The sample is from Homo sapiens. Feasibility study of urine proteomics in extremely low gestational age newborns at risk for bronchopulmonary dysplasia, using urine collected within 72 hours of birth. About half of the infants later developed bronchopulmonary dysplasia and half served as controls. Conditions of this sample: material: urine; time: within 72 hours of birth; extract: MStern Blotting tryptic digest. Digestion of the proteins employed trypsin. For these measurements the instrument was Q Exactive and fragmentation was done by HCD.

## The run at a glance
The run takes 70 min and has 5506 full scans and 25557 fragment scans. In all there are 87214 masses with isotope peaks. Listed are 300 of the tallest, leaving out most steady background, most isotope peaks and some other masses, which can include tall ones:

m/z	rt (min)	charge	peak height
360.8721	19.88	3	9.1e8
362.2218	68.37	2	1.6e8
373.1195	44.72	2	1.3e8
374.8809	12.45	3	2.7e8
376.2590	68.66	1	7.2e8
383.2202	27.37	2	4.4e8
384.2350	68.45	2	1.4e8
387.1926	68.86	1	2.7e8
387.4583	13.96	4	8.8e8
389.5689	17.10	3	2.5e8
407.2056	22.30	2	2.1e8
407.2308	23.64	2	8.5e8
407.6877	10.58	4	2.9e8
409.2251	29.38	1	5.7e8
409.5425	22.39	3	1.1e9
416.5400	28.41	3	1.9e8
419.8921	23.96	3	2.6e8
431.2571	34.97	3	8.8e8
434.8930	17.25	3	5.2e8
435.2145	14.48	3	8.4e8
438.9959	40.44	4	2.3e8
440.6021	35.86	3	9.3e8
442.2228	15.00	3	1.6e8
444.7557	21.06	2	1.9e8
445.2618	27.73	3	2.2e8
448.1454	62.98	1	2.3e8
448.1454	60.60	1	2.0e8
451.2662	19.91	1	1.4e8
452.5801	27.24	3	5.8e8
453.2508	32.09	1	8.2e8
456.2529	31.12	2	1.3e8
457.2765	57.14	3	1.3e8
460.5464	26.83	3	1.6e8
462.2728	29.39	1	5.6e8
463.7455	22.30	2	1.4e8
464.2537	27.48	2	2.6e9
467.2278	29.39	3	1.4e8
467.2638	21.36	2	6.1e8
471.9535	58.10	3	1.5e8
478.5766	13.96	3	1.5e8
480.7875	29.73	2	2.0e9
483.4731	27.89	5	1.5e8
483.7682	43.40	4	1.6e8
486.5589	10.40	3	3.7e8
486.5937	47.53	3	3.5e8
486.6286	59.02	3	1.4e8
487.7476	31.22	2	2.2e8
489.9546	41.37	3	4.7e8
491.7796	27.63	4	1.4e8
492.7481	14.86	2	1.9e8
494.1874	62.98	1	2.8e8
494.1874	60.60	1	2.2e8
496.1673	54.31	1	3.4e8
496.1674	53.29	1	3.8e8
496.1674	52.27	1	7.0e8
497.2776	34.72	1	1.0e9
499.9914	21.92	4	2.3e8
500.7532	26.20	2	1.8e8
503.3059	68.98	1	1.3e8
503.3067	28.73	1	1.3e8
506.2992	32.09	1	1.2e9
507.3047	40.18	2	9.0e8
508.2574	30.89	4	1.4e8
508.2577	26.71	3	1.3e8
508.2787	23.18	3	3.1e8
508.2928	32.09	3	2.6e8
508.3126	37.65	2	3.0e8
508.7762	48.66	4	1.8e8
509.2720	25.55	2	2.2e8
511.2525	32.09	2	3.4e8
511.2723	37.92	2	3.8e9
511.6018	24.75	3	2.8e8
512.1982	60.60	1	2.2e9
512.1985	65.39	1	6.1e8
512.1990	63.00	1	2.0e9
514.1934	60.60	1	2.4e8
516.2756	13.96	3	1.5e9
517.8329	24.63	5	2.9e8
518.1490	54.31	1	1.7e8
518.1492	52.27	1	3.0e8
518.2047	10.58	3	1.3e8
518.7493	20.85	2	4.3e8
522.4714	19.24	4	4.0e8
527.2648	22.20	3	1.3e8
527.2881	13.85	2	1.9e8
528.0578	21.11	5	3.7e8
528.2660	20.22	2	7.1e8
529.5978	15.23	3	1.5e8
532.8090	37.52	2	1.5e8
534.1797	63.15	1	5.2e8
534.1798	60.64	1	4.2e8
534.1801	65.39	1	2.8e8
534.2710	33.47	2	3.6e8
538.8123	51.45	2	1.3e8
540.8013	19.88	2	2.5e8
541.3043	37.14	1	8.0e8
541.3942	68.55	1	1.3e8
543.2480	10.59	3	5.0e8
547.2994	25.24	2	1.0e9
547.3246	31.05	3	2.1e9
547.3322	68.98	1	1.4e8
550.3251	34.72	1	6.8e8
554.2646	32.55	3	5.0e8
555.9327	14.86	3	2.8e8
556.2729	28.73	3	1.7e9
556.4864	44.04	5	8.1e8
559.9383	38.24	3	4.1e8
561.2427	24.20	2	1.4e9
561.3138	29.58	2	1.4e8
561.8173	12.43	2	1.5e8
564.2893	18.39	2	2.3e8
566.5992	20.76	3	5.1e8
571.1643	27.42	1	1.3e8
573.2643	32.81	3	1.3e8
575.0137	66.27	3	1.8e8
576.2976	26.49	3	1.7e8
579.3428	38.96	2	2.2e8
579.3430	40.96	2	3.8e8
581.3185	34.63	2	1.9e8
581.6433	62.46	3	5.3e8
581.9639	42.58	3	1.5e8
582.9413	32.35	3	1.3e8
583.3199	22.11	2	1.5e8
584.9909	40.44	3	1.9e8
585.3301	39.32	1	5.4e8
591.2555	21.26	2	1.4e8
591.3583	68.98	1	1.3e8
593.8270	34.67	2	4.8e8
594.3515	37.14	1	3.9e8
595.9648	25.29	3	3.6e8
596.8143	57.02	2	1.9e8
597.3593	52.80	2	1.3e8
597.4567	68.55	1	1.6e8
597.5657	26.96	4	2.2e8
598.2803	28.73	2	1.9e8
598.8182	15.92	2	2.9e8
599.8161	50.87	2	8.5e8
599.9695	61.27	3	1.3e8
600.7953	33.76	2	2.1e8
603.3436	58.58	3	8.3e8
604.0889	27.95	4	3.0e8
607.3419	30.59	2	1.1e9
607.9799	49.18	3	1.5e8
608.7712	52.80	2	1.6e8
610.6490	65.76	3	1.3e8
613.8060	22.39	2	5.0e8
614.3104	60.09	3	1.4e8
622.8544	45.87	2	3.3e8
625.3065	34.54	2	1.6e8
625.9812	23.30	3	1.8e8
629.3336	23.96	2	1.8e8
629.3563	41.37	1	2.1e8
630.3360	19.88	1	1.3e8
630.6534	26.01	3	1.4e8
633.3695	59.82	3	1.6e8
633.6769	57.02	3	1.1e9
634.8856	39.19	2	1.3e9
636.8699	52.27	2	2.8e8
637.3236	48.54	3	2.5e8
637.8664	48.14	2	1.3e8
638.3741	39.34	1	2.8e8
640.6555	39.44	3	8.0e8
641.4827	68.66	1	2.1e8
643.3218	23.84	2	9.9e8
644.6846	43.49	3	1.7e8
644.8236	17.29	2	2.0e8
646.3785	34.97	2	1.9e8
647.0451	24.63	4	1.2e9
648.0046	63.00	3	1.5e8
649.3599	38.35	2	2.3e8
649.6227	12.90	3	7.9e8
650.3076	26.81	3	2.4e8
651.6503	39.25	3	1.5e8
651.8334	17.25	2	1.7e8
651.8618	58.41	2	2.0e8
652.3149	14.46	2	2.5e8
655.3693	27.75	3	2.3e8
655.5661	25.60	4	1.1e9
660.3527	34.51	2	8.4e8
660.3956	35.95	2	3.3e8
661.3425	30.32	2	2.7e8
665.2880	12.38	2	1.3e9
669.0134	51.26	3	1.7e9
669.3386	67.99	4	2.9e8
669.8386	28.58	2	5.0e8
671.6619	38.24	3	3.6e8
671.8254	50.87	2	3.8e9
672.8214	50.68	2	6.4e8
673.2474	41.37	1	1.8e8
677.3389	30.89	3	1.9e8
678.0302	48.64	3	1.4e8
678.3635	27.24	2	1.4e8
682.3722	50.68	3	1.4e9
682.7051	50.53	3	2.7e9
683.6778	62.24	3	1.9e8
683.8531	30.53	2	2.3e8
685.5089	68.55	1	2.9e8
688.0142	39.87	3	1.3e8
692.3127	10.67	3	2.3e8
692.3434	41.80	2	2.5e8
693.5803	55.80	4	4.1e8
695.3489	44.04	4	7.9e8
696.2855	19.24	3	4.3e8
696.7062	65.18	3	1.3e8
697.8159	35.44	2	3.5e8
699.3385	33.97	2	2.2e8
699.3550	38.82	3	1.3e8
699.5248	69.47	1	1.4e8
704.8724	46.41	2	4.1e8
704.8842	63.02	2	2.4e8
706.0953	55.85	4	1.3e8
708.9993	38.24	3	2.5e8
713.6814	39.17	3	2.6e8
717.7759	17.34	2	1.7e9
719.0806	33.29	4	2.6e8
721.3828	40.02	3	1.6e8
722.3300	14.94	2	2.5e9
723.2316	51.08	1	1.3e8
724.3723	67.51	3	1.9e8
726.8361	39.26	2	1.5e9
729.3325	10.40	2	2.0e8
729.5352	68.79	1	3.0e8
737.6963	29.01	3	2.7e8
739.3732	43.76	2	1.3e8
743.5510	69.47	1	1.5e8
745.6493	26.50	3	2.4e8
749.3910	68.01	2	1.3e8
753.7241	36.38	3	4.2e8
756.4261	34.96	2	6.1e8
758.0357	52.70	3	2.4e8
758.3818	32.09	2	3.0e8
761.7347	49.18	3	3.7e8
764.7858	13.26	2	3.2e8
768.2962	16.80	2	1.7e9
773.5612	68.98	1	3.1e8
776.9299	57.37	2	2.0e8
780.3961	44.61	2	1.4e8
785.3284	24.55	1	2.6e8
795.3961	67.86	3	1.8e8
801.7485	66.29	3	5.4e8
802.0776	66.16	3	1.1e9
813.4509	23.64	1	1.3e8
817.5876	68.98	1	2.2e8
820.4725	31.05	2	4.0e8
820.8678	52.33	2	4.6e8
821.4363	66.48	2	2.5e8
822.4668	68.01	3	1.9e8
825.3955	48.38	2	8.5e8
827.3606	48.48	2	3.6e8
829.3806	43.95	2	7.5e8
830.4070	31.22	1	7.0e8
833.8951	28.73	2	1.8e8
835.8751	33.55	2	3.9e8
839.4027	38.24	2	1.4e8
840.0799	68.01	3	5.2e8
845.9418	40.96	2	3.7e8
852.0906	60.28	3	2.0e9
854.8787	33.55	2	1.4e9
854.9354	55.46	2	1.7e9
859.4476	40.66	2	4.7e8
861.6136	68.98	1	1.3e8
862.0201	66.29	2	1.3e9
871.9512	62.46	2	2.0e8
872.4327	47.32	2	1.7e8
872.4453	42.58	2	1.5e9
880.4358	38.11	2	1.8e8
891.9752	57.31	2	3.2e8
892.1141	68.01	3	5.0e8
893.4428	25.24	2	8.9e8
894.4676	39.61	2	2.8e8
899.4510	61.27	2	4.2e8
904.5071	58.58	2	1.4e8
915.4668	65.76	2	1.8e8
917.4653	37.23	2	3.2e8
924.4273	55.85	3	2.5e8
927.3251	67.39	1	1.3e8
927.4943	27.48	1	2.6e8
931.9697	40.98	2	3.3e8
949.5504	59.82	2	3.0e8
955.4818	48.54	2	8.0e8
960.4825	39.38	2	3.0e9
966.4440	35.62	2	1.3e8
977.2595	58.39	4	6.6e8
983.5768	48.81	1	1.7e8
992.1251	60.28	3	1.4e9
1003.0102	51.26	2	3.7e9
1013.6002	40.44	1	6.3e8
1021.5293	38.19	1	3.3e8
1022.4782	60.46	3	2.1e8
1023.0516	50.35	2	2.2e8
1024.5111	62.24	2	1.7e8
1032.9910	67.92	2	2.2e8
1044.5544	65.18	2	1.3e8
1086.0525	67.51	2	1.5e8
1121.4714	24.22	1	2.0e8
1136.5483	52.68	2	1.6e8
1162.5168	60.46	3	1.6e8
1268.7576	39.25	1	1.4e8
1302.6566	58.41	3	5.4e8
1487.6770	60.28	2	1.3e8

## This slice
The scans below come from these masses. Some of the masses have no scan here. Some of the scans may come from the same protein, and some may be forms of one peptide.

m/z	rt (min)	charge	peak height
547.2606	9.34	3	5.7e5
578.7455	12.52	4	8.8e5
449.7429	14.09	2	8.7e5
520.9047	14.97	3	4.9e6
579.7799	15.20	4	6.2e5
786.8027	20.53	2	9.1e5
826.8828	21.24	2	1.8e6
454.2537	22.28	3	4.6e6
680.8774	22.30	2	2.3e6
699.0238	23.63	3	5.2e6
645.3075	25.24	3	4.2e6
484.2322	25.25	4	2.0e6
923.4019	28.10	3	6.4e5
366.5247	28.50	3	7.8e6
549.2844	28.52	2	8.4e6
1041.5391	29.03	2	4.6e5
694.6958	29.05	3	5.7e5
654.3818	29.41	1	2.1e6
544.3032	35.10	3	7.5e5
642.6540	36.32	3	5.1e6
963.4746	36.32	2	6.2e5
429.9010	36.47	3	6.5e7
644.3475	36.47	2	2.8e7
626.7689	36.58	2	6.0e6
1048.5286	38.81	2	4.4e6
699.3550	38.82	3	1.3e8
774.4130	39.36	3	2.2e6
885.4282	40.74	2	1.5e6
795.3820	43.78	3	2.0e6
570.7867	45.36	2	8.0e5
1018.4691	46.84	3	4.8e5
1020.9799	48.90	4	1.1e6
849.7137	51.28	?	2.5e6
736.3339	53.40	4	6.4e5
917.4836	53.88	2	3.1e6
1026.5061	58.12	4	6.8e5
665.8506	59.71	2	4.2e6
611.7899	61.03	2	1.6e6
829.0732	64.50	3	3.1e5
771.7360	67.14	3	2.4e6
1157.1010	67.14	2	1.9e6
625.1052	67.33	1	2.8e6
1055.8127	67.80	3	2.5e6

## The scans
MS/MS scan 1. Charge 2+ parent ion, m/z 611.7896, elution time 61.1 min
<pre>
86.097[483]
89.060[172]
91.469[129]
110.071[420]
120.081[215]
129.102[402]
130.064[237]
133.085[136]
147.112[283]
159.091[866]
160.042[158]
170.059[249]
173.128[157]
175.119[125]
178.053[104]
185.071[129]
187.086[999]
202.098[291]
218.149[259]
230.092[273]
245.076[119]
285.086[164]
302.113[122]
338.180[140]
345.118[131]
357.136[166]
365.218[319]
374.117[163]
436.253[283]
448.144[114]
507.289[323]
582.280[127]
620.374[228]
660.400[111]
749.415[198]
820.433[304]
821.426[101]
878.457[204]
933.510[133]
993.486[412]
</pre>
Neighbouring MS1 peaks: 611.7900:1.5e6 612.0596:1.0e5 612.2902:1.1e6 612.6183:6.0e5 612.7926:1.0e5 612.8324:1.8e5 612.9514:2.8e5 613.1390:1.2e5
Fragment ions: 147.11 y1 | 218.15 y2 | 365.22 y3 | 436.25 y4 | 507.29 y5 | 620.37 y6 | 749.42 y7 | 878.46 y8 | 993.49 y9 | 230.09 b1 | 345.12 b2 | 129.10 y1-H2O | 202.10 a1 | 245.08 internal DE | 374.12 internal DEE | 86.10 L/I immonium | 120.08 F immonium | 159.09 W immonium
Proposed peptide: (+43.01)-WDEELAAFAK 85%
From: Peptidase inhibitor 16 (PI16, Q6UXB8)

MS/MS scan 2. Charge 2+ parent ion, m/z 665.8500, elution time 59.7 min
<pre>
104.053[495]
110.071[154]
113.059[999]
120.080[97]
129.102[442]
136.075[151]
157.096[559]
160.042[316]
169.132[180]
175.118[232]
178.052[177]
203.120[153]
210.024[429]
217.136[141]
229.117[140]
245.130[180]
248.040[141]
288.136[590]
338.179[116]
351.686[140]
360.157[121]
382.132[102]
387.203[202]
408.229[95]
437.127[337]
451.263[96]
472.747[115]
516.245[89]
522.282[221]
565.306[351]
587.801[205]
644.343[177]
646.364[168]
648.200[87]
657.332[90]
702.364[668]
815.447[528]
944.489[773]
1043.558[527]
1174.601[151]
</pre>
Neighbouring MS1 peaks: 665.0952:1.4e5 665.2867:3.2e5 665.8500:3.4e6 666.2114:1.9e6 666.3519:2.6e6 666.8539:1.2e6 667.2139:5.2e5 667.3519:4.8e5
Fragment ions: 175.12 y1 | 338.18 y2 | 451.26 y3 | 565.31 y4 | 702.36 y5 | 351.69 y5++ | 815.45 y6 | 408.23 y6++ | 944.49 y7 | 472.75 y7++ | 1043.56 y8 | 522.28 y8++ | 1174.60 y9 | 587.80 y9++ | 157.10 b1 | 288.14 b2 | 387.20 b3 | 516.25 b4 | 129.10 a1 | 657.33 prec-NH3++ | 229.12 internal VE | 360.16 internal MVE | 104.05 M immonium | 110.07 H immonium | 136.08 Y immonium
Proposed peptide: (+43.01)-LMVELHNLYR 90%
From: Peptidase inhibitor 16 (PI16, Q6UXB8)

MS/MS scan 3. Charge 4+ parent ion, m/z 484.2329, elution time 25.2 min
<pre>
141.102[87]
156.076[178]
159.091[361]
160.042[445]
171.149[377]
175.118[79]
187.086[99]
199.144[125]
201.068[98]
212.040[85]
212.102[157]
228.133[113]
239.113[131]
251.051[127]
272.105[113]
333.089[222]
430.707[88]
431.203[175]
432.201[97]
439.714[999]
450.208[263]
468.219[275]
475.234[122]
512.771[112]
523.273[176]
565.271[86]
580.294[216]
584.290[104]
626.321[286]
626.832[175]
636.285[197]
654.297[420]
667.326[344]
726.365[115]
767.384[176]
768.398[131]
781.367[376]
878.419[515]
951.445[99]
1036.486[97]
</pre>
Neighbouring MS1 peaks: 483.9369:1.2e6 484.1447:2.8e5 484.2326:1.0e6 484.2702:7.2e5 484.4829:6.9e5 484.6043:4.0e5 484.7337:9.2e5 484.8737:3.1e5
Fragment ions: 175.12 y1 | 523.27 y4 | 580.29 y5 | 667.33 y6 | 781.37 y7 | 878.42 y8 | 439.71 y8++ | 475.23 y9++ | 1036.49 y10 | 239.11 b2 | 468.22 b5 | 654.30 b6 | 767.38 b7 | 430.71 y8-H2O++ | 431.20 y8-NH3++ | 450.21 b5-H2O | 636.29 b6-H2O | 212.10 internal PN | 159.09 W immonium
Proposed peptide: HTASAWLMSAPNSGPHNR 99%
From: N-acetylmuramoyl-L-alanine amidase (PGLYRP2, Q96PD5)

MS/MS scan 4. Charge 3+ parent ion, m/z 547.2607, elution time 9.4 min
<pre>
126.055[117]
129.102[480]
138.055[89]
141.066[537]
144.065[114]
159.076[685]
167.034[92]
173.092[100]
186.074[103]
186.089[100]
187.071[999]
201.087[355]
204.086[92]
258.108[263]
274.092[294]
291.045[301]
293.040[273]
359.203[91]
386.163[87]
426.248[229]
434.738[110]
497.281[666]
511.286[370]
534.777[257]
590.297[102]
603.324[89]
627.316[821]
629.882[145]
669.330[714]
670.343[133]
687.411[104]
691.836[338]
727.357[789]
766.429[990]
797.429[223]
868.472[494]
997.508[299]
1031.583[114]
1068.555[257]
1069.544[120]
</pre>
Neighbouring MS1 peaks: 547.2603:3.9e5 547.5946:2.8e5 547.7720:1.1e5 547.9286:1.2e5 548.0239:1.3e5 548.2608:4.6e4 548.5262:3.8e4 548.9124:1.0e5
Fragment ions: 426.25 y4 | 497.28 y5 | 669.33 y7 | 797.43 y8 | 868.47 y9 | 434.74 y9++ | 997.51 y10 | 1068.56 y11 | 534.78 y11++ | 627.32 y13++ | 691.84 y14++ | 727.36 y15++ | 187.07 b2 | 258.11 b3 | 590.30 y12-NH3++ | 159.08 a2 | 173.09 internal EA-CO | 186.09 internal GQ | 201.09 internal EA
Proposed peptide: GEAEGQAEAKGDAPGPR 99%
From: Cell growth regulator with EF hand domain protein 1 (CGREF1, Q99674)

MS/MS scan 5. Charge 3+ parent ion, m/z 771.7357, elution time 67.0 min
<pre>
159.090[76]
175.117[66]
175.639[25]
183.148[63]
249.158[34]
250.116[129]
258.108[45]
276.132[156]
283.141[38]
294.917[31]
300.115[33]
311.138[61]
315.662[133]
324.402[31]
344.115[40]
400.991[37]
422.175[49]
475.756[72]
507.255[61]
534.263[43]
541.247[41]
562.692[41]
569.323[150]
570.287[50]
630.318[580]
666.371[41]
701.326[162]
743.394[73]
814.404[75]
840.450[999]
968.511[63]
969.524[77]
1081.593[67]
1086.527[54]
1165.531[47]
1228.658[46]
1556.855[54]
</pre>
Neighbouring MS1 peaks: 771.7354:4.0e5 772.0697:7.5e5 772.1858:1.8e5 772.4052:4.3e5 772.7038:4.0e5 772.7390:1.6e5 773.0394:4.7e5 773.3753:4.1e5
Fragment ions: 175.12 y1 | 630.32 y6 | 315.66 y6++ | 743.39 y7 | 840.45 y8 | 968.51 y9 | 1081.59 y10 | 1228.66 y11 | 276.13 b3 | 475.76 y9-H2O++ | 534.26 b5-H2O | 258.11 internal GEA | 283.14 internal FY-CO | 311.14 internal FY
Proposed peptide: GAFYLLGEAYFIQPLPAASER 90%
From: A disintegrin and metalloproteinase with thrombospondin motifs 1 (ADAMTS1, Q9UHI8)

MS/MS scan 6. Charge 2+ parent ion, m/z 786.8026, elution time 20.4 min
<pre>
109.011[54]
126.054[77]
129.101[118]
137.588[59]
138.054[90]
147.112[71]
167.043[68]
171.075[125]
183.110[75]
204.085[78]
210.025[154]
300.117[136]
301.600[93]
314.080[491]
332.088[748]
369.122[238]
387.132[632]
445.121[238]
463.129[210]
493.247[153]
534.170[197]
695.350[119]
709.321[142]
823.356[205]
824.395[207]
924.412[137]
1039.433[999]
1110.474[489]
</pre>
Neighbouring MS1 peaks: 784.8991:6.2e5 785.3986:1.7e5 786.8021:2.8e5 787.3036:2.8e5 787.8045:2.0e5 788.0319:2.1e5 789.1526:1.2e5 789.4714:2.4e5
Fragment ions: 147.11 y1 | 493.25 y4 | 709.32 y6 | 823.36 y7 | 1039.43 y9 | 1110.47 y10 | 332.09 b3 | 463.13 b4 | 534.17 b5 | 129.10 y1-H2O | 314.08 b3-H2O | 445.12 b4-H2O
Proposed peptide: C(+39.99)TSMASENSEC(+57.02)SVK 70%
From: Colipase (CLPS, P04118), if the peptide is right

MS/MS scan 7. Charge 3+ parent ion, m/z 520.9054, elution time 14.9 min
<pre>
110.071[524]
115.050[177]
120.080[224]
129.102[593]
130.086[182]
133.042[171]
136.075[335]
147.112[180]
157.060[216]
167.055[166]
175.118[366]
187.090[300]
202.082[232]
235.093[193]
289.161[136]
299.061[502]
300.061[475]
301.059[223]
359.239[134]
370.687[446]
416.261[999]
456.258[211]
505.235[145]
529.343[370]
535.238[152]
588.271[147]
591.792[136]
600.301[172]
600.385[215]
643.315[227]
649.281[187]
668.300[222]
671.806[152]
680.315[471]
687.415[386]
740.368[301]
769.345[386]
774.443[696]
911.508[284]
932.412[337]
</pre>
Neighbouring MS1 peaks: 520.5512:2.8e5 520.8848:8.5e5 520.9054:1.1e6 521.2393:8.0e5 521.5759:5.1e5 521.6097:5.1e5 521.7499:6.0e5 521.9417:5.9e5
Fragment ions: 175.12 y1 | 359.24 y3 | 416.26 y4 | 529.34 y5 | 600.39 y6 | 687.42 y7 | 774.44 y8 | 911.51 y9 | 456.26 y9++ | 600.30 y11++ | 680.32 y12++ | 202.08 b2 | 591.79 y11-NH3++ | 671.81 y12-NH3++ | 649.28 b12-H2O++ | 110.07 H immonium | 133.04 C(cam) immonium
Proposed peptide: SNC(+57.02)C(+57.02)QHSSALGLAR 99%
From: Colipase (CLPS, P04118)
Looks chimeric with: MMNGGHYTYSENR [z=3] - 289.16 y2 | 505.24 y4 | 668.30 y5 | 769.35 y6 | 932.41 y7

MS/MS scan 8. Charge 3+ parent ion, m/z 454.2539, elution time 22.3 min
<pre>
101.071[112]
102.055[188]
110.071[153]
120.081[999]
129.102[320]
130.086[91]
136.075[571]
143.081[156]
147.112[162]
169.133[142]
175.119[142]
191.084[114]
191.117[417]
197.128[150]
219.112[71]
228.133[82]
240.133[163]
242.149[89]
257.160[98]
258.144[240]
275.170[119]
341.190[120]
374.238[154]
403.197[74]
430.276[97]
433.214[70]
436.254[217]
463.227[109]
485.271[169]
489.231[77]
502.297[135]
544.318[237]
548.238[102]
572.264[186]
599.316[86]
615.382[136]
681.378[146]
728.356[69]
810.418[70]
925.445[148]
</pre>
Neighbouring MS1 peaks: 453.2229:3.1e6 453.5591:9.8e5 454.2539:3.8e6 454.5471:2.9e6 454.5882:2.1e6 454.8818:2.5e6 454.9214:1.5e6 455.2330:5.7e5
Fragment ions: 147.11 y1 | 275.17 y2 | 374.24 y3 | 502.30 y4 | 615.38 y5 | 258.14 b2 | 129.10 y1-H2O | 130.09 y1-NH3 | 257.16 y2-H2O | 485.27 y4-NH3 | 240.13 b2-H2O | 436.25 b4-H2O | 599.32 b5-H2O | 728.36 b6-H2O | 102.06 a1 | 489.23 internal PVYE | 101.07 Q immonium | 136.08 Y immonium
Proposed peptide: EKPVYELQVQK 99%
From: Sialic acid-binding Ig-like lectin 5 (SIGLEC5, O15389) (or a close relative)

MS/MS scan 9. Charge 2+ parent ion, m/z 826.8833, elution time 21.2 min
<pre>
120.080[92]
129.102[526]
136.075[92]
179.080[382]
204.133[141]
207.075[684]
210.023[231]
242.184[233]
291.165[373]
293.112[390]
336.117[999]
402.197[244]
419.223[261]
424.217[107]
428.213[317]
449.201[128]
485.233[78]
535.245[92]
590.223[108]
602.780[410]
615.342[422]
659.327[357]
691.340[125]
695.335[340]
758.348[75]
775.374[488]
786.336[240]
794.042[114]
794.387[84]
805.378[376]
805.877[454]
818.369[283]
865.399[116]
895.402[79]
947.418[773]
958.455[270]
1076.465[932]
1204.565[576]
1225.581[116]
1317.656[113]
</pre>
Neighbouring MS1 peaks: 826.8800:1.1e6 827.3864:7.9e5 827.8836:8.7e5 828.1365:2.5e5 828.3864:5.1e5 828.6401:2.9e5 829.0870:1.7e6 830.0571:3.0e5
Fragment ions: 204.13 y2 | 291.17 y3 | 419.22 y4 | 615.34 y6 | 775.37 y7 | 947.42 y9 | 1076.47 y10 | 1204.57 y11 | 602.78 y11++ | 1317.66 y12 | 659.33 y12++ | 207.08 b1 | 336.12 b2 | 449.20 b3 | 129.10 y1-H2O | 402.20 y4-NH3 | 758.35 y7-NH3 | 179.08 a1 | 818.37 prec-NH3++ | 242.18 internal IK | 136.08 Y immonium
Proposed peptide: (+43.01)-YEIKEGDC(+57.02)PVQSGK 85%
From: Kininogen-1 (KNG1, P01042)

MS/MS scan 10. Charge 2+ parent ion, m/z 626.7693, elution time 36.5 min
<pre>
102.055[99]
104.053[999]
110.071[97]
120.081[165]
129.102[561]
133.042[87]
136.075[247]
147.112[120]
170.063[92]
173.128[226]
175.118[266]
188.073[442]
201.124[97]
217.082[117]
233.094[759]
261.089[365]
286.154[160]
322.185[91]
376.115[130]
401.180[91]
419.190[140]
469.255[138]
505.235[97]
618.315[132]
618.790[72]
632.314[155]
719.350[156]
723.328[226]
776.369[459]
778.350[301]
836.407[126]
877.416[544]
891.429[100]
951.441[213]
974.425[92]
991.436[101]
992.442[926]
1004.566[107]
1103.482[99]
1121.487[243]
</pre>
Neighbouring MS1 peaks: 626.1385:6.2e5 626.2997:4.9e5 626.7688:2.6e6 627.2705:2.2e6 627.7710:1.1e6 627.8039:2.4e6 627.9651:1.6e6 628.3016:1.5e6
Fragment ions: 175.12 y1 | 322.19 y2 | 469.26 y3 | 632.31 y4 | 719.35 y5 | 776.37 y6 | 877.42 y7 | 992.44 y8 | 1121.49 y9 | 261.09 b2 | 376.12 b3 | 974.43 y8-H2O | 1103.48 y9-H2O | 233.09 a2 | 217.08 internal DT | 102.06 E immonium | 104.05 M immonium | 120.08 F immonium | 136.08 Y immonium
Proposed peptide: MEDTGSYFFR 99%
From: Sialic acid-binding Ig-like lectin 5 (SIGLEC5, O15389) (or a close relative)

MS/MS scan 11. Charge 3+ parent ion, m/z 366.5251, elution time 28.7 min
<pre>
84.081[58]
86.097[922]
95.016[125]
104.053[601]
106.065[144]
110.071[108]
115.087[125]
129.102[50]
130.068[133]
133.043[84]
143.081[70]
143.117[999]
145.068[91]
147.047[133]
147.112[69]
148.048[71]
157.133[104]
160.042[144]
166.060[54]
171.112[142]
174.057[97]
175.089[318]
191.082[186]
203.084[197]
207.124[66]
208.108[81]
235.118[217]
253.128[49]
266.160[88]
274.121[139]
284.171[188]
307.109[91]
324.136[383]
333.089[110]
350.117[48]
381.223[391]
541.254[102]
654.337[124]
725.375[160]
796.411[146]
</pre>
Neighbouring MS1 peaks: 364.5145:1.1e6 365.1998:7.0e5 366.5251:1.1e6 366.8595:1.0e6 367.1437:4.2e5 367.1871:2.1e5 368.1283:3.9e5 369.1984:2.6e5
Fragment ions: 147.11 y1 | 284.17 y2 | 381.22 y3 | 541.25 y4 | 654.34 y5 | 725.38 y6 | 796.41 y7 | 171.11 b2 | 129.10 y1-H2O | 266.16 y2-H2O | 143.12 a2 | 115.09 internal AA-CO | 143.08 internal AA | 175.09 internal MA-CO | 203.08 internal MA | 207.12 internal PH-CO | 235.12 internal PH | 274.12 internal LC(+57.02) | 84.08 K-NH3 immonium | 86.10 L/I immonium | 104.05 M immonium | 110.07 H immonium | 133.04 C(cam) immonium
Proposed peptide: GLMAALC(+57.02)PHK 99%
From: Monocyte differentiation antigen CD14 (CD14, P08571)

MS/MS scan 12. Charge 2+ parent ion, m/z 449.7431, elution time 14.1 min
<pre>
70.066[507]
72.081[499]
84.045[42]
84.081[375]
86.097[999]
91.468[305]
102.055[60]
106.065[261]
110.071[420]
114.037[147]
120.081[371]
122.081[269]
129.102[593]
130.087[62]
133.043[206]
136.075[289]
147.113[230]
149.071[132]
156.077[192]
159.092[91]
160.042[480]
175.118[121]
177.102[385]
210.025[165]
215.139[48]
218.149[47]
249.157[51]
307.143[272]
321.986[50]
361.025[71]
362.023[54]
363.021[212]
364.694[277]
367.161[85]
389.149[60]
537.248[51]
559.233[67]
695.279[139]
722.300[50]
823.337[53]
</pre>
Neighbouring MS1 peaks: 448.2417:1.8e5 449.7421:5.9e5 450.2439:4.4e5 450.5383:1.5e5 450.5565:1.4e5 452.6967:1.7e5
Fragment ions: -
Proposed peptide: unknown

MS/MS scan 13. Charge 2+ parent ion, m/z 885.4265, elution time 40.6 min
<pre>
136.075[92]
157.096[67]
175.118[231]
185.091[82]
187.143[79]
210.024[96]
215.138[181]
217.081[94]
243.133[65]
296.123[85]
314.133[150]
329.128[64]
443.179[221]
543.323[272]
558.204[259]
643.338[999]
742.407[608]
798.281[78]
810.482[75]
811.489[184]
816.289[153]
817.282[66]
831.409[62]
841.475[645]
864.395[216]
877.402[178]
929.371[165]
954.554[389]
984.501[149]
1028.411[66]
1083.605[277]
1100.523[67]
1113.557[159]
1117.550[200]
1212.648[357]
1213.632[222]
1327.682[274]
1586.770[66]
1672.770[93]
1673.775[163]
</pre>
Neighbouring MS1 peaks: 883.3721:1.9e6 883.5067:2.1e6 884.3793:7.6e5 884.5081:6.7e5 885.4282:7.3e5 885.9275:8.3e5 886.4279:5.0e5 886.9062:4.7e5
Fragment ions: 175.12 y1 | 643.34 y5 | 742.41 y6 | 841.48 y7 | 954.55 y8 | 1083.61 y9 | 1212.65 y10 | 1327.68 y11 | 1672.77 y14 | 185.09 b2 | 314.13 b3 | 443.18 b4 | 558.20 b5 | 816.29 b7 | 929.37 b8 | 296.12 b3-H2O | 798.28 b7-H2O | 157.10 a2 | 215.14 internal EL-CO | 217.08 internal SE | 243.13 internal EL | 1673.78 y14 M+1
Proposed peptide: PSEEDEELVVPELER 99%
From: A disintegrin and metalloproteinase with thrombospondin motifs 1 (ADAMTS1, Q9UHI8)

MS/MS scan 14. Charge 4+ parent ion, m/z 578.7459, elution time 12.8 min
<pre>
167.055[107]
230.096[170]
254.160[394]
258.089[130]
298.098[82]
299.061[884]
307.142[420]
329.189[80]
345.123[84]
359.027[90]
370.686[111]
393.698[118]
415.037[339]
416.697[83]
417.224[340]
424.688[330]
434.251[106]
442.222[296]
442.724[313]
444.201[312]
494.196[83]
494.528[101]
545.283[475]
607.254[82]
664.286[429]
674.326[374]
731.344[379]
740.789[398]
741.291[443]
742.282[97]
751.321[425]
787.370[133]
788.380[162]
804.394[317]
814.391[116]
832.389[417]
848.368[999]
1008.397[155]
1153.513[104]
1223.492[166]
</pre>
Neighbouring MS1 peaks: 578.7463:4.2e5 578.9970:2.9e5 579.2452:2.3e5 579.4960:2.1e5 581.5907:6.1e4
Fragment ions: 307.14 y2 | 444.20 y3 | 664.29 y5 | 751.32 y6 | 848.37 y7 | 424.69 y7++ | 1008.40 y8 | 1223.49 y10 | 740.79 y12++ | 494.20 y12+++ | 254.16 b2 | 417.22 b3 | 545.28 b4 | 674.33 b5 | 731.34 b6 | 832.39 b7 | 416.70 b7++ | 804.39 a7 | 230.10 internal PC(+57.02)-CO | 258.09 internal PC(+57.02) | 298.10 internal HC(+57.02) | 345.12 internal PC(+57.02)S | 494.53 y12+++ M+1 | 741.29 y12++ M+1
Proposed peptide: RPYQEGTPC(+57.02)SQC(+57.02)PSGYHC(+57.02)K 99%
From: Peptidase inhibitor 16 (PI16, Q6UXB8)

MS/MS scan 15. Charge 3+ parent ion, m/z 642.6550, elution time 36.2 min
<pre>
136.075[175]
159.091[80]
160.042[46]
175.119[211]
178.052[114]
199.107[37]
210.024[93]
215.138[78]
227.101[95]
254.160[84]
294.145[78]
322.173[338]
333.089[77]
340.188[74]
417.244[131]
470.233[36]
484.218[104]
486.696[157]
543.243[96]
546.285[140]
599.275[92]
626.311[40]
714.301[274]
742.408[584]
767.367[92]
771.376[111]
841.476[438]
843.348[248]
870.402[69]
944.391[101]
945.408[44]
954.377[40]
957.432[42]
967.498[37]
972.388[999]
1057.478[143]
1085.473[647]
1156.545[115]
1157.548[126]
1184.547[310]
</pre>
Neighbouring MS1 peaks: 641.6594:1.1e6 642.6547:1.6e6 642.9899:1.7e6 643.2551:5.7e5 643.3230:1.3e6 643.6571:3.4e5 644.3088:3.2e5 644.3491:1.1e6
Against scan 13, the neutral mass is about 156.10 Da heavier. The peaks in common include that scan's y1, y6 and y7. Shifted by that mass: that scan's b3 to 470.23 (b4 here), b4 to 599.28 (b5 here), b5 to 714.30 (b6 here), b7 to 972.39 (b8 here), b8 to 1085.47 (b9 here).
Fragment ions: 175.12 y1 | 417.24 y3 | 546.29 y4 | 322.17 y5++ | 742.41 y6 | 841.48 y7 | 254.16 b2 | 470.23 b4 | 599.28 b5 | 714.30 b6 | 843.35 b7 | 972.39 b8 | 486.70 b8++ | 1085.47 b9 | 543.24 b9++ | 1184.55 b10 | 626.31 y5-NH3 | 954.38 b8-H2O | 944.39 a8 | 1057.48 a9 | 1156.55 a10 | 199.11 internal PE-CO | 227.10 internal PE | 340.19 internal PEL | 1157.55 a10 M+1
Proposed peptide: RPSEEDEELVVPELER 99%
From: A disintegrin and metalloproteinase with thrombospondin motifs 1 (ADAMTS1, Q9UHI8)

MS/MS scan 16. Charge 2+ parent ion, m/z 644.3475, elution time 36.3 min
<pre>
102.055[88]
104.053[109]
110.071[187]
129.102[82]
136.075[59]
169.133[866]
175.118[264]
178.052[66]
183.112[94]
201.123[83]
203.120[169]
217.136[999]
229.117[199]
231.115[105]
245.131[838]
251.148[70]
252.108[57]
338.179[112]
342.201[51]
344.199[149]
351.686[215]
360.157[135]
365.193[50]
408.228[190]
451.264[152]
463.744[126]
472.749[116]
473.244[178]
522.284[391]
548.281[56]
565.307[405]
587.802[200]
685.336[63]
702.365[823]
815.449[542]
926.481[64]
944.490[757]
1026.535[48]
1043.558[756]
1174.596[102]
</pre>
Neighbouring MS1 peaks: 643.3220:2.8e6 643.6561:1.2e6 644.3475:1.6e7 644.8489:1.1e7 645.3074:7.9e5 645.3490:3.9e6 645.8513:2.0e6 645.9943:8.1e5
Compared with scan 2, the neutral mass is about 43.01 Da lighter. The peaks in common include scan 2's y6, y6++, y7, y7++, y8, y8++, y9 and y9++. Shifted by that mass: scan 2's b2 to 245.13, b3 to 344.20, b4 to 473.24.
Fragment ions: 175.12 y1 | 338.18 y2 | 451.26 y3 | 565.31 y4 | 702.37 y5 | 351.69 y5++ | 815.45 y6 | 408.23 y6++ | 944.49 y7 | 472.75 y7++ | 1043.56 y8 | 522.28 y8++ | 1174.60 y9 | 587.80 y9++ | 245.13 b2 | 344.20 b3 | 473.24 b4 | 548.28 y4-NH3 | 685.34 y5-NH3 | 926.48 y7-H2O | 463.74 y7-H2O++ | 1026.54 y8-NH3 | 217.14 a2 | 201.12 internal VE-CO | 203.12 internal MV-CO | 229.12 internal VE | 231.12 internal MV | 251.15 internal LH | 252.11 internal HN | 342.20 internal VEL | 360.16 internal MVE | 365.19 internal LHN | 102.06 E immonium | 104.05 M immonium | 110.07 H immonium | 136.08 Y immonium
Proposed peptide: LMVELHNLYR 99%
From: Peptidase inhibitor 16 (PI16, Q6UXB8)

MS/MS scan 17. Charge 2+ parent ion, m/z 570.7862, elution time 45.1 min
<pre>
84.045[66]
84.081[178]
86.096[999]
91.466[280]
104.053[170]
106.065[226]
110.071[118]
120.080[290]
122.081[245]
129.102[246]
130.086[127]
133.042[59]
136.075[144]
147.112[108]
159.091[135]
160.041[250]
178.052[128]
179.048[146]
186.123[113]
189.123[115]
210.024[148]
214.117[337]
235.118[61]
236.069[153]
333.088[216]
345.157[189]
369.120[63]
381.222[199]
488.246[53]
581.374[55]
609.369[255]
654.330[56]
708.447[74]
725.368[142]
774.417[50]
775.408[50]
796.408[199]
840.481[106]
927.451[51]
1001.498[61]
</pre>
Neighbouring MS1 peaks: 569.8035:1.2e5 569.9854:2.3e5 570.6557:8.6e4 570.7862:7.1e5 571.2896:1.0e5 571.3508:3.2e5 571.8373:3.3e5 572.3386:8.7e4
Compared with scan 11, the neutral mass is about 43.00 Da heavier. Recurring here: that scan's y1, y3, y5, y6 and y7. Shifted by that mass: scan 11's b2 to 214.12.
Fragment ions: 147.11 y1 | 381.22 y3 | 654.33 y5 | 725.37 y6 | 796.41 y7 | 927.45 y8 | 214.12 b2 | 345.16 b3 | 129.10 y1-H2O | 130.09 y1-NH3 | 186.12 a2 | 235.12 internal PH | 84.08 K-NH3 immonium | 86.10 L/I immonium | 104.05 M immonium | 110.07 H immonium | 133.04 C(cam) immonium
Proposed peptide: (+43.01)-GLMAALC(+57.02)PHK 85%
From: Monocyte differentiation antigen CD14 (CD14, P08571)

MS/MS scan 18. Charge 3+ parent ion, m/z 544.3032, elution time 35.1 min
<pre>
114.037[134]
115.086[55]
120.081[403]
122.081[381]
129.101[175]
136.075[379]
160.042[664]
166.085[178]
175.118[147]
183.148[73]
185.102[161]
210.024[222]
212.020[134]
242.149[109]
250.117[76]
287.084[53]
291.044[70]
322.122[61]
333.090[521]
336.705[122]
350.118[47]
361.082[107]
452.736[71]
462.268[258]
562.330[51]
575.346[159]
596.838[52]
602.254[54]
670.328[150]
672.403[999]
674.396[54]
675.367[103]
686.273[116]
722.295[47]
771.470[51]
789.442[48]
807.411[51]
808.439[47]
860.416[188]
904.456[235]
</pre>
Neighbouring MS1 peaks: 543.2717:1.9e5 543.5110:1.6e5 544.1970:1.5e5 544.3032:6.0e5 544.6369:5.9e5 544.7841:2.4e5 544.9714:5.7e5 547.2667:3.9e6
Fragment ions: 175.12 y1 | 462.27 y4 | 575.35 y5 | 672.40 y6 | 336.71 y6++ | 771.47 y7 | 242.15 b2 | 860.42 b8 | 120.08 F immonium
Proposed peptide: LQGGKDFNVPLSISR 90%
From: PDZ and LIM domain protein 7 (PDLIM7, Q9NR12)

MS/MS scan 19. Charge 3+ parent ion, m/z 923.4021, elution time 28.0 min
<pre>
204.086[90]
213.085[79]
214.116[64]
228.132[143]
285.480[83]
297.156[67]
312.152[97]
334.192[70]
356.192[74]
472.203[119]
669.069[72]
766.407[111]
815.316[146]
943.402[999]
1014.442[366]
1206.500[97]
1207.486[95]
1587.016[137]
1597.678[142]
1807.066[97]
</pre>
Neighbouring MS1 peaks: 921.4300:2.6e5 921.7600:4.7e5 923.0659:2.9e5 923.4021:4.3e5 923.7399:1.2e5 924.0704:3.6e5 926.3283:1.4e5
Fragment ions: -
Proposed peptide: unidentified

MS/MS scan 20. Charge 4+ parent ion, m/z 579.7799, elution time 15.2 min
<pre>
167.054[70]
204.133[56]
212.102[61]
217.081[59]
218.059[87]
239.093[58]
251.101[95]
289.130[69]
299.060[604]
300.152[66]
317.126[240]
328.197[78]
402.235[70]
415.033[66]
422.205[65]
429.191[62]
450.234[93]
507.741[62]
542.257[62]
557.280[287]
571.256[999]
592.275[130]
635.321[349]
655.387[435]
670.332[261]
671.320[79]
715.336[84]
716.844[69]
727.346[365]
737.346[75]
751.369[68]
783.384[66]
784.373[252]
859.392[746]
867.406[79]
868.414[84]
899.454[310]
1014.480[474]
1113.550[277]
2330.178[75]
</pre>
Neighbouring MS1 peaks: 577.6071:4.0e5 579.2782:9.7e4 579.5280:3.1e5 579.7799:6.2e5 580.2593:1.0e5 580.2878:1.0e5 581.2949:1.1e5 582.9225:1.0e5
Fragment ions: 204.13 y2 | 402.24 y4 | 655.39 y6 | 328.20 y6++ | 899.45 y8 | 450.23 y8++ | 1014.48 y9 | 507.74 y9++ | 1113.55 y10 | 557.28 y10++ | 635.32 y12++ | 715.34 y13++ | 571.26 b5 | 670.33 b6 | 727.35 b7 | 784.37 b8 | 867.41 b9-H2O | 592.28 b12-H2O++ | 218.06 internal C(+57.02)G | 317.13 internal C(+57.02)GV | 868.41 b9-H2O M+1
Proposed peptide: NRQGDVGGTC(+57.02)GVVDDEPRPTGK selected as M+2 99%
From: A disintegrin and metalloproteinase with thrombospondin motifs 1 (ADAMTS1, Q9UHI8)

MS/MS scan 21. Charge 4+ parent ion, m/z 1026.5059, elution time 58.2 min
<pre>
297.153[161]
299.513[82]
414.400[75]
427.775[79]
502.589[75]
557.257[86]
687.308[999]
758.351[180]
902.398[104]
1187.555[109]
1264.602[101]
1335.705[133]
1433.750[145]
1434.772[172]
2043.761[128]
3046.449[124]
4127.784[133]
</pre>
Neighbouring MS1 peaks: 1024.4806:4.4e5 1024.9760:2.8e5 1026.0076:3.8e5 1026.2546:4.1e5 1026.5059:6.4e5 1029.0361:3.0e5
Fragment ions: 687.31 y6 | 758.35 y7 | 1335.71 b12 | 1434.77 b13 | 297.15 internal PAQ
Proposed peptide: ITSVVQQ(+0.98)HQEALVPAQPQLNVC(+57.02)NWAVMNWAPPGC(+57.02)EK selected as M+2 20%; or ITSVVQQHQ(+0.98)EALVPAQPQLNVC(+57.02)NWAVMNWAPPGC(+57.02)EK selected as M+2 20%; or ITSVVQ(+0.98)QHQEALVPAQPQLNVC(+57.02)NWAVMNWAPPGC(+57.02)EK selected as M+2 15%
From: N-acetylgalactosamine-6-sulfatase (GALNS, P34059), if the peptide is right

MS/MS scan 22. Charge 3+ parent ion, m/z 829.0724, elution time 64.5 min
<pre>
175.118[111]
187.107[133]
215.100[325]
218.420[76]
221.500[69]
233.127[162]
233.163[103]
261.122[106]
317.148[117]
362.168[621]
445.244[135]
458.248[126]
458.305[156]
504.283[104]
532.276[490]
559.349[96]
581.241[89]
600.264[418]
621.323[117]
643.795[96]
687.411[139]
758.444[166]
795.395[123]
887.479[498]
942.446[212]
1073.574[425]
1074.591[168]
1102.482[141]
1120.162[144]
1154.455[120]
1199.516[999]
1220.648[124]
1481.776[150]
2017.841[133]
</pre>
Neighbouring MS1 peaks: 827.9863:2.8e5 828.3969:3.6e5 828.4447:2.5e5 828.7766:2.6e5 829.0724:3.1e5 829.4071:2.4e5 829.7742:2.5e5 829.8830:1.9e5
Fragment ions: 175.12 y1 | 458.25 y3 | 621.32 y4 | 942.45 y7 | 1102.48 y8 | 1199.52 y9 | 600.26 y9++ | 187.11 b2
Proposed peptide: SVTVQEGLC(+57.02)VLVPC(+57.02)SFSYPWR selected as M+1 90%
From: Sialic acid-binding Ig-like lectin 5 (SIGLEC5, O15389) (or a close relative)

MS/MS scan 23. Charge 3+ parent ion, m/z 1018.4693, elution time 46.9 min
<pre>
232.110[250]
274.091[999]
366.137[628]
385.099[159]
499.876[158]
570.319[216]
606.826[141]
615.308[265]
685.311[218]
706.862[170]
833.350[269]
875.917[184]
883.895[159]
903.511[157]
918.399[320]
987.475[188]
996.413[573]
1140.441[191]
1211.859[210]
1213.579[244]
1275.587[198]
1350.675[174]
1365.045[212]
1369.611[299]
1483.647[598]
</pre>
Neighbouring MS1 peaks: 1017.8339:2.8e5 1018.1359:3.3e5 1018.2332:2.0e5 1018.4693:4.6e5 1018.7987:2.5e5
Fragment ions: 833.35 y6 | 996.41 y7 | 1369.61 y10 | 685.31 y10++ | 1483.65 y12 | 875.92 y15++ | 918.40 b7 | 232.11 a2
Proposed peptide: C(+57.02)VVMYHQPTANPGLGGPYLYQWNDDR selected as M+2 60%
From: Chondrolectin (CHODL, Q9H9P2), if the peptide is right

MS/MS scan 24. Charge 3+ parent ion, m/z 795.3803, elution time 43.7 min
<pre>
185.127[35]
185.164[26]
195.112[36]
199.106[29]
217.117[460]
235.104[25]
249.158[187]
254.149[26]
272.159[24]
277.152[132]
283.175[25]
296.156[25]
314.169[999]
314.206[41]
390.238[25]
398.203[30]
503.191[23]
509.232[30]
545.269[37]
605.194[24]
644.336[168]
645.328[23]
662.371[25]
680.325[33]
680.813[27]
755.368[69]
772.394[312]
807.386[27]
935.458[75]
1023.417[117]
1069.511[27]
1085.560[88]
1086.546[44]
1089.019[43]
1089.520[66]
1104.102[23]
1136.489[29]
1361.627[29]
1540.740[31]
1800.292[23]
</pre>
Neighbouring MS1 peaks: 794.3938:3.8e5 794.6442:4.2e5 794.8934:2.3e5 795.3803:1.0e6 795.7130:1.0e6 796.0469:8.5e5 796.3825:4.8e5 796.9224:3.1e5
Fragment ions: 217.12 y2 | 314.17 y3 | 1085.56 y10 | 185.13 b2 | 272.16 b3 | 1023.42 b9 | 1136.49 b10 | 199.11 y2-H2O | 296.16 y3-H2O | 254.15 b3-H2O | 195.11 internal PP | 235.10 internal SF | 249.16 internal IY-CO | 277.15 internal IY | 283.18 internal PGK | 398.20 internal PGKD | 503.19 internal NC(+57.02)DI | 545.27 internal PGKDF | 644.34 internal PGKDFV
Proposed peptide: IASFSQNC(+57.02)DIYPGKDFVQPPT 90%
From: Kininogen-1 (KNG1, P01042)

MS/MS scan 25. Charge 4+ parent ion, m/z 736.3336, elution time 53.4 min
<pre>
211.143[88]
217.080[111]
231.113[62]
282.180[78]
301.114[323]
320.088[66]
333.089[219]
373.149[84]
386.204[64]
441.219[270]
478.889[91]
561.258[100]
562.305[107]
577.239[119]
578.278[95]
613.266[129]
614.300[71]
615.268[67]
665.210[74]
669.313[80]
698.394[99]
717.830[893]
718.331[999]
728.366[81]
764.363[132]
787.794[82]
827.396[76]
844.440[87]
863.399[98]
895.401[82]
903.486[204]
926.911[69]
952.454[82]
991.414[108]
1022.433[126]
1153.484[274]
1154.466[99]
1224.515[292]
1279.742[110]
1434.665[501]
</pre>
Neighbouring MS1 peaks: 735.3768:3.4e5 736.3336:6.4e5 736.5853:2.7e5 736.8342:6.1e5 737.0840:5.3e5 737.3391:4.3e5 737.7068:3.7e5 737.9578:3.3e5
Fragment ions: 441.22 y3 | 578.28 y4 | 764.36 y5 | 1022.43 y7 | 1153.48 y8 | 577.24 y8++ | 1224.52 y9 | 669.31 y10++ | 1434.67 y11 | 717.83 y11++ | 478.89 y11+++ | 926.91 y15++ | 991.41 y16++ | 301.11 b3 | 561.26 b5 | 614.30 b6-H2O | 615.27 b6-NH3 | 728.37 b7-NH3 | 211.14 internal PL | 217.08 internal TD | 282.18 internal PLA | 320.09 internal GM(+15.99)D | 718.33 y11++ M+1
Proposed peptide: GENLFAITDEGM(+15.99)DVPLAMEEWHHER 99%
From: Peptidase inhibitor 16 (PI16, Q6UXB8)

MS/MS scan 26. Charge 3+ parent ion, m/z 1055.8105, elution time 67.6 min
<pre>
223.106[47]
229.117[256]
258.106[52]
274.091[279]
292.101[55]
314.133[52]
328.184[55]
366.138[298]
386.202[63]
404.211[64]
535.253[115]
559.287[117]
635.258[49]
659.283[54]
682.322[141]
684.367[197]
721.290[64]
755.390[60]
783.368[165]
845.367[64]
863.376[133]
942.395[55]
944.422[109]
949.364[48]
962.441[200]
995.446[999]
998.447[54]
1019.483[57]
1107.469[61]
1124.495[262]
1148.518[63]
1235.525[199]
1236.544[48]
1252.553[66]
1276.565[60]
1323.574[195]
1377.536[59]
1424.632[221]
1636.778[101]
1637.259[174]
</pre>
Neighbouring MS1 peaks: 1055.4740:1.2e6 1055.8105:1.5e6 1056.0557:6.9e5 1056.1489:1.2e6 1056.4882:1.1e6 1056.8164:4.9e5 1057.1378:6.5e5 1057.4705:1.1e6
Fragment ions: 404.21 y3 | 535.25 y4 | 682.32 y5 | 783.37 y6 | 995.45 y8 | 1124.50 y9 | 1252.55 y10 | 1323.57 y11 | 1424.63 y12 | 229.12 b2 | 328.18 b3 | 659.28 b6 | 863.38 b8 | 962.44 b9 | 1276.57 b12 | 386.20 y3-H2O | 1107.47 y9-NH3 | 1235.53 y10-NH3 | 845.37 b8-H2O | 944.42 b9-H2O | 258.11 internal QE | 314.13 internal PDT
Proposed peptide: VEVSEDFGVGQEITSYTAQEPDTFMEQK selected as M+1 95%
From: Cadherin-1 (CDH1, P12830)

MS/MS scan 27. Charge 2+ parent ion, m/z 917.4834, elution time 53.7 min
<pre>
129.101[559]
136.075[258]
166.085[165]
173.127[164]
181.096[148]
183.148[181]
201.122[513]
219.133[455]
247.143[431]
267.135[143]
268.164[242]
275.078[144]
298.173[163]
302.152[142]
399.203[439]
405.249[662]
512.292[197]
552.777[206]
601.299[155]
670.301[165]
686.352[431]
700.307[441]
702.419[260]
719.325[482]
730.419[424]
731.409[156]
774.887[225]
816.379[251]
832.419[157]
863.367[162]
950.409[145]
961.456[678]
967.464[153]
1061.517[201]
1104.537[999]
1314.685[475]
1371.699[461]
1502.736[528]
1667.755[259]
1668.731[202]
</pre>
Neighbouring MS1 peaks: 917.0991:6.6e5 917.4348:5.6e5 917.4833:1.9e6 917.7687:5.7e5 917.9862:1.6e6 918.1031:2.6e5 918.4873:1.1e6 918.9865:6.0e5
Fragment ions: 219.13 y2 | 730.42 y7 | 405.25 b3 | 702.42 b6 | 1104.54 b9 | 552.78 b9++ | 601.30 b10++ | 1314.69 b11 | 1371.70 b12 | 686.35 b12++ | 1502.74 b13 | 201.12 y2-H2O | 268.16 internal PLG | 275.08 internal NC(+57.02) | 298.17 internal PTV | 302.15 internal LGM | 399.20 internal PLGM | 700.31 internal PTVNC(+57.02)Q | 136.08 Y immonium
Proposed peptide: KIYPTVNC(+57.02)QPLGMISL 99%
From: Kininogen-1 (KNG1, P01042)

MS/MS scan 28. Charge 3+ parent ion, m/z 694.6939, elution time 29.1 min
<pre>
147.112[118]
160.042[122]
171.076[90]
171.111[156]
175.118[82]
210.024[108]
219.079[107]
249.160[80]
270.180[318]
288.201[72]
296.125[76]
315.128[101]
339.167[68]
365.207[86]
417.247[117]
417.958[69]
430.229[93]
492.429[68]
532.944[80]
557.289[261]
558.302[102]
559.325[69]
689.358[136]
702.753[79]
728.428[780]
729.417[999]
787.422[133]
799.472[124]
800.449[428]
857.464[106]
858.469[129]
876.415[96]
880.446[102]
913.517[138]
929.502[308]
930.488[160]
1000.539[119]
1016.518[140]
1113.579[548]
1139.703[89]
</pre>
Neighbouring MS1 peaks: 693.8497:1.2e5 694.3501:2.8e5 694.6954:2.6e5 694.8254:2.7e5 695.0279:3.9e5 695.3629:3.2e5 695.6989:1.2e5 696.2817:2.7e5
Fragment ions: 147.11 y1 | 729.42 y7 | 365.21 y7++ | 800.45 y8 | 929.50 y9 | 1016.52 y10 | 1113.58 y11 | 557.29 y11++ | 171.11 b2 | 270.18 b3 | 880.45 b9-H2O | 315.13 internal AQD
Proposed peptide: VAVINSAQDAPSEAPTEVGVK 90%
From: Contactin-1 (CNTN1, Q12860)

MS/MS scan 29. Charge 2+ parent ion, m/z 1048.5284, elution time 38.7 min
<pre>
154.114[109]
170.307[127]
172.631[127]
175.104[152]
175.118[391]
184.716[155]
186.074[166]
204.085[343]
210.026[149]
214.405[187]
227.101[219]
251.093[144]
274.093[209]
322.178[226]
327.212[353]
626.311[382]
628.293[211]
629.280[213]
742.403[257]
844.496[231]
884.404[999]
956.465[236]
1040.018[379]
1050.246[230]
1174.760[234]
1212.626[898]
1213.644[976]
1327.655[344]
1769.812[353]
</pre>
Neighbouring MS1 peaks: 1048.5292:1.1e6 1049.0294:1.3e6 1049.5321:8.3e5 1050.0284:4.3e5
Against scan 15, this peptide measures about 170.10 Da heavier. Shared peaks include scan 15's y1 and y6. Shifted by that mass, divided by the ion's charge: that scan's b6 to 884.40 (b8 here), b9++ to 628.29 (b11++ here).
Fragment ions: 175.12 y1 | 742.40 y6 | 1212.63 y10 | 1327.66 y11 | 1769.81 y15 | 327.21 b3 | 884.40 b8 | 628.29 b11++ | 626.31 y5-NH3 | 1040.02 prec-NH3++ | 227.10 internal PE
Proposed peptide: LGRPSEEDEELVVPELER 90%
From: A disintegrin and metalloproteinase with thrombospondin motifs 1 (ADAMTS1, Q9UHI8)

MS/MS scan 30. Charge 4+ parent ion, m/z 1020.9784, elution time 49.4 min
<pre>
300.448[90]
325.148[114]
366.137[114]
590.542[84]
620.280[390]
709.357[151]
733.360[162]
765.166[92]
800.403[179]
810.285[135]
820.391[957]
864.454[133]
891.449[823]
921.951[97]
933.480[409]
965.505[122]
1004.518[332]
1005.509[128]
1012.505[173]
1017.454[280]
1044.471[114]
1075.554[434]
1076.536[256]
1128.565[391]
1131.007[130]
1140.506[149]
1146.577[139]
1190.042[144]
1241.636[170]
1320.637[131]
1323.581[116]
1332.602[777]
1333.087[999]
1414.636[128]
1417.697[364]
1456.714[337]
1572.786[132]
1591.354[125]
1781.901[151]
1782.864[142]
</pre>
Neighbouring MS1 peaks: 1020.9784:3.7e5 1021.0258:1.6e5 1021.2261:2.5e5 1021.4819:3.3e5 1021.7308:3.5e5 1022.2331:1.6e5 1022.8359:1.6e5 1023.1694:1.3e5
Fragment ions: 620.28 y5 | 733.36 y6 | 820.39 y7 | 933.48 y8 | 1004.52 y9 | 1075.55 y10 | 1146.58 y11 | 1320.64 y13 | 1417.70 y14 | 709.36 y14++ | 800.40 b8 | 1017.45 b18++ | 1332.60 b25++ | 1128.57 y11-H2O | 1131.01 b21-H2O++ | 1323.58 b25-H2O++
Proposed peptide: KSGSETPLPETDLAHC(+57.02)FYSGTVNGDPSSAAALSLC(+57.02)EGVR 90%
From: A disintegrin and metalloproteinase with thrombospondin motifs 1 (ADAMTS1, Q9UHI8)

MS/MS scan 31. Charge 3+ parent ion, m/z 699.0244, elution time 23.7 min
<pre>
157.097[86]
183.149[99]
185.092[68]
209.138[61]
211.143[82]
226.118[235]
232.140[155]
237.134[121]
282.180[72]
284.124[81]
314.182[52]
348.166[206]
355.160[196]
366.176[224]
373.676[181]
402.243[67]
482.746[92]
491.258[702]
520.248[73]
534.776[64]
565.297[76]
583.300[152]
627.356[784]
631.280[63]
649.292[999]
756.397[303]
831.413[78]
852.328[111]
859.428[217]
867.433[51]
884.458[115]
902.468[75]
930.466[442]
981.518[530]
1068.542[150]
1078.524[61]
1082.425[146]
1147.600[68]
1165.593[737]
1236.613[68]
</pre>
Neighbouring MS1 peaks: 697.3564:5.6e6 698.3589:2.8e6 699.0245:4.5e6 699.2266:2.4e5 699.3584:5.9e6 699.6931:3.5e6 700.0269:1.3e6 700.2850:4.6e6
Fragment ions: 232.14 y2 | 402.24 y4 | 627.36 y6 | 314.18 y6++ | 756.40 y7 | 884.46 y8 | 491.26 y9++ | 1068.54 y10 | 534.78 y10++ | 1165.59 y11 | 583.30 y11++ | 237.13 b2 | 366.18 b3 | 520.25 b5 | 649.29 b6 | 373.68 b7++ | 859.43 b8 | 930.47 b9 | 867.43 y8-NH3 | 482.75 y9-NH3++ | 348.17 b3-H2O | 631.28 b6-H2O | 209.14 a2 | 902.47 a9 | 157.10 internal VG | 183.15 internal PL-CO | 185.09 internal PS | 211.14 internal PL | 226.12 internal PQ | 282.18 internal PLA | 284.12 internal EPG | 355.16 internal PQE | 565.30 internal PGEPLA
Proposed peptide: HVEPGEPLAPSPQEPQAVGR 99%
From: Cell growth regulator with EF hand domain protein 1 (CGREF1, Q99674)

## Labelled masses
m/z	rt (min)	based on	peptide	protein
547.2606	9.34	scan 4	GEAEGQAEAKGDAPGPR	CGREF1
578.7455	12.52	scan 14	RPYQEGTPC(+57.02)SQC(+57.02)PSGYHC(+57.02)K	PI16
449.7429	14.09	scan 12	not assigned	-
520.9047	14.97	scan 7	SNC(+57.02)C(+57.02)QHSSALGLAR	CLPS
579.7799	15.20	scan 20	NRQGDVGGTC(+57.02)GVVDDEPRPTGK selected as M+2	ADAMTS1
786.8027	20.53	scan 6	C(+39.99)TSMASENSEC(+57.02)SVK (uncertain)	CLPS, if the peptide is right
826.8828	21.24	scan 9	(+43.01)-YEIKEGDC(+57.02)PVQSGK	KNG1
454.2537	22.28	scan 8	EKPVYELQVQK	SIGLEC5 (or a close relative)
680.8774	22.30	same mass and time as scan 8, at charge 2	EKPVYELQVQK	SIGLEC5 (or a close relative)
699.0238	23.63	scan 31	HVEPGEPLAPSPQEPQAVGR	CGREF1
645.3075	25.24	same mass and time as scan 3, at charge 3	HTASAWLMSAPNSGPHNR	PGLYRP2
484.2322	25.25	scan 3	HTASAWLMSAPNSGPHNR	PGLYRP2
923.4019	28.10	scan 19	not assigned	-
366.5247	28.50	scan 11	GLMAALC(+57.02)PHK	CD14
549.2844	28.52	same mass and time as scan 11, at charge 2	GLMAALC(+57.02)PHK	CD14
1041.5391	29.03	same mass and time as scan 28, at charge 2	VAVINSAQDAPSEAPTEVGVK	CNTN1
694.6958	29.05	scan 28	VAVINSAQDAPSEAPTEVGVK	CNTN1
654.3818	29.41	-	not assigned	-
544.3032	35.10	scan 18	LQGGKDFNVPLSISR	PDLIM7
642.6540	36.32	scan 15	RPSEEDEELVVPELER	ADAMTS1
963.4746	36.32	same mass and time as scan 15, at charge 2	RPSEEDEELVVPELER	ADAMTS1
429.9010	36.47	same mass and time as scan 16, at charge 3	LMVELHNLYR	PI16
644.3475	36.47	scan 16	LMVELHNLYR	PI16
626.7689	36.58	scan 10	MEDTGSYFFR	SIGLEC5 (or a close relative)
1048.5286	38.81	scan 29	LGRPSEEDEELVVPELER	ADAMTS1
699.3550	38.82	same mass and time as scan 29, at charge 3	LGRPSEEDEELVVPELER	ADAMTS1
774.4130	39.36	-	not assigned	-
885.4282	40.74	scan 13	PSEEDEELVVPELER	ADAMTS1
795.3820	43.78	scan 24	IASFSQNC(+57.02)DIYPGKDFVQPPT	KNG1
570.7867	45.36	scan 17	(+43.01)-GLMAALC(+57.02)PHK	CD14
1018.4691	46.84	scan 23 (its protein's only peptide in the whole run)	C(+57.02)VVMYHQPTANPGLGGPYLYQWNDDR selected as M+2 (uncertain)	CHODL, if the peptide is right (rests on one peptide)
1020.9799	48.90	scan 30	KSGSETPLPETDLAHC(+57.02)FYSGTVNGDPSSAAALSLC(+57.02)EGVR	ADAMTS1
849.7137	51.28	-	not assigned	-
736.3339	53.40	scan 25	GENLFAITDEGM(+15.99)DVPLAMEEWHHER	PI16
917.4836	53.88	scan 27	KIYPTVNC(+57.02)QPLGMISL	KNG1
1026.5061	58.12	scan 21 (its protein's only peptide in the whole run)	ITSVVQQ(+0.98)HQEALVPAQPQLNVC(+57.02)NWAVMNWAPPGC(+57.02)EK selected as M+2 (only a guess)	GALNS, if the peptide is right (rests on one peptide)
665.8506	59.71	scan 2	(+43.01)-LMVELHNLYR	PI16
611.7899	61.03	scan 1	(+43.01)-WDEELAAFAK	PI16
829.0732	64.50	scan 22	SVTVQEGLC(+57.02)VLVPC(+57.02)SFSYPWR selected as M+1	SIGLEC5 (or a close relative)
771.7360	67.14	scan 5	GAFYLLGEAYFIQPLPAASER	ADAMTS1
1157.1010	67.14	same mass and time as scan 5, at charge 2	GAFYLLGEAYFIQPLPAASER	ADAMTS1
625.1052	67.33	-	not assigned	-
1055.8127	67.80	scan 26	VEVSEDFGVGQEITSYTAQEPDTFMEQK selected as M+1	CDH1

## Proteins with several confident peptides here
- Scans 1, 2, 14, 16 and 25: 4 peptides of Peptidase inhibitor 16 (PI16, Q6UXB8). These scans cover residues 35-44, 59-68, 86-110 and 175-193 of its 463 residues.
- Scans 4 and 31: 2 peptides of Cell growth regulator with EF hand domain protein 1 (CGREF1, Q99674). These scans cover residues 149-168 and 223-239 of its 318 residues.
- Scans 5, 13, 15, 20, 29 and 30: 6 peptides of A disintegrin and metalloproteinase with thrombospondin motifs 1 (ADAMTS1, Q9UHI8). These scans cover residues 50-67, 108-167 and 189-210 of its 967 residues.
- Scans 8, 10 and 22: 3 peptides of Sialic acid-binding Ig-like lectin 5 (SIGLEC5, O15389). These scans cover residues 17-48 and 110-119 of its 551 residues. Each could also come from a close relative.
- Scans 9, 24 and 27: 3 peptides of Kininogen-1 (KNG1, P01042). These scans cover residues 76-89, 241-261 and 363-378 of its 644 residues.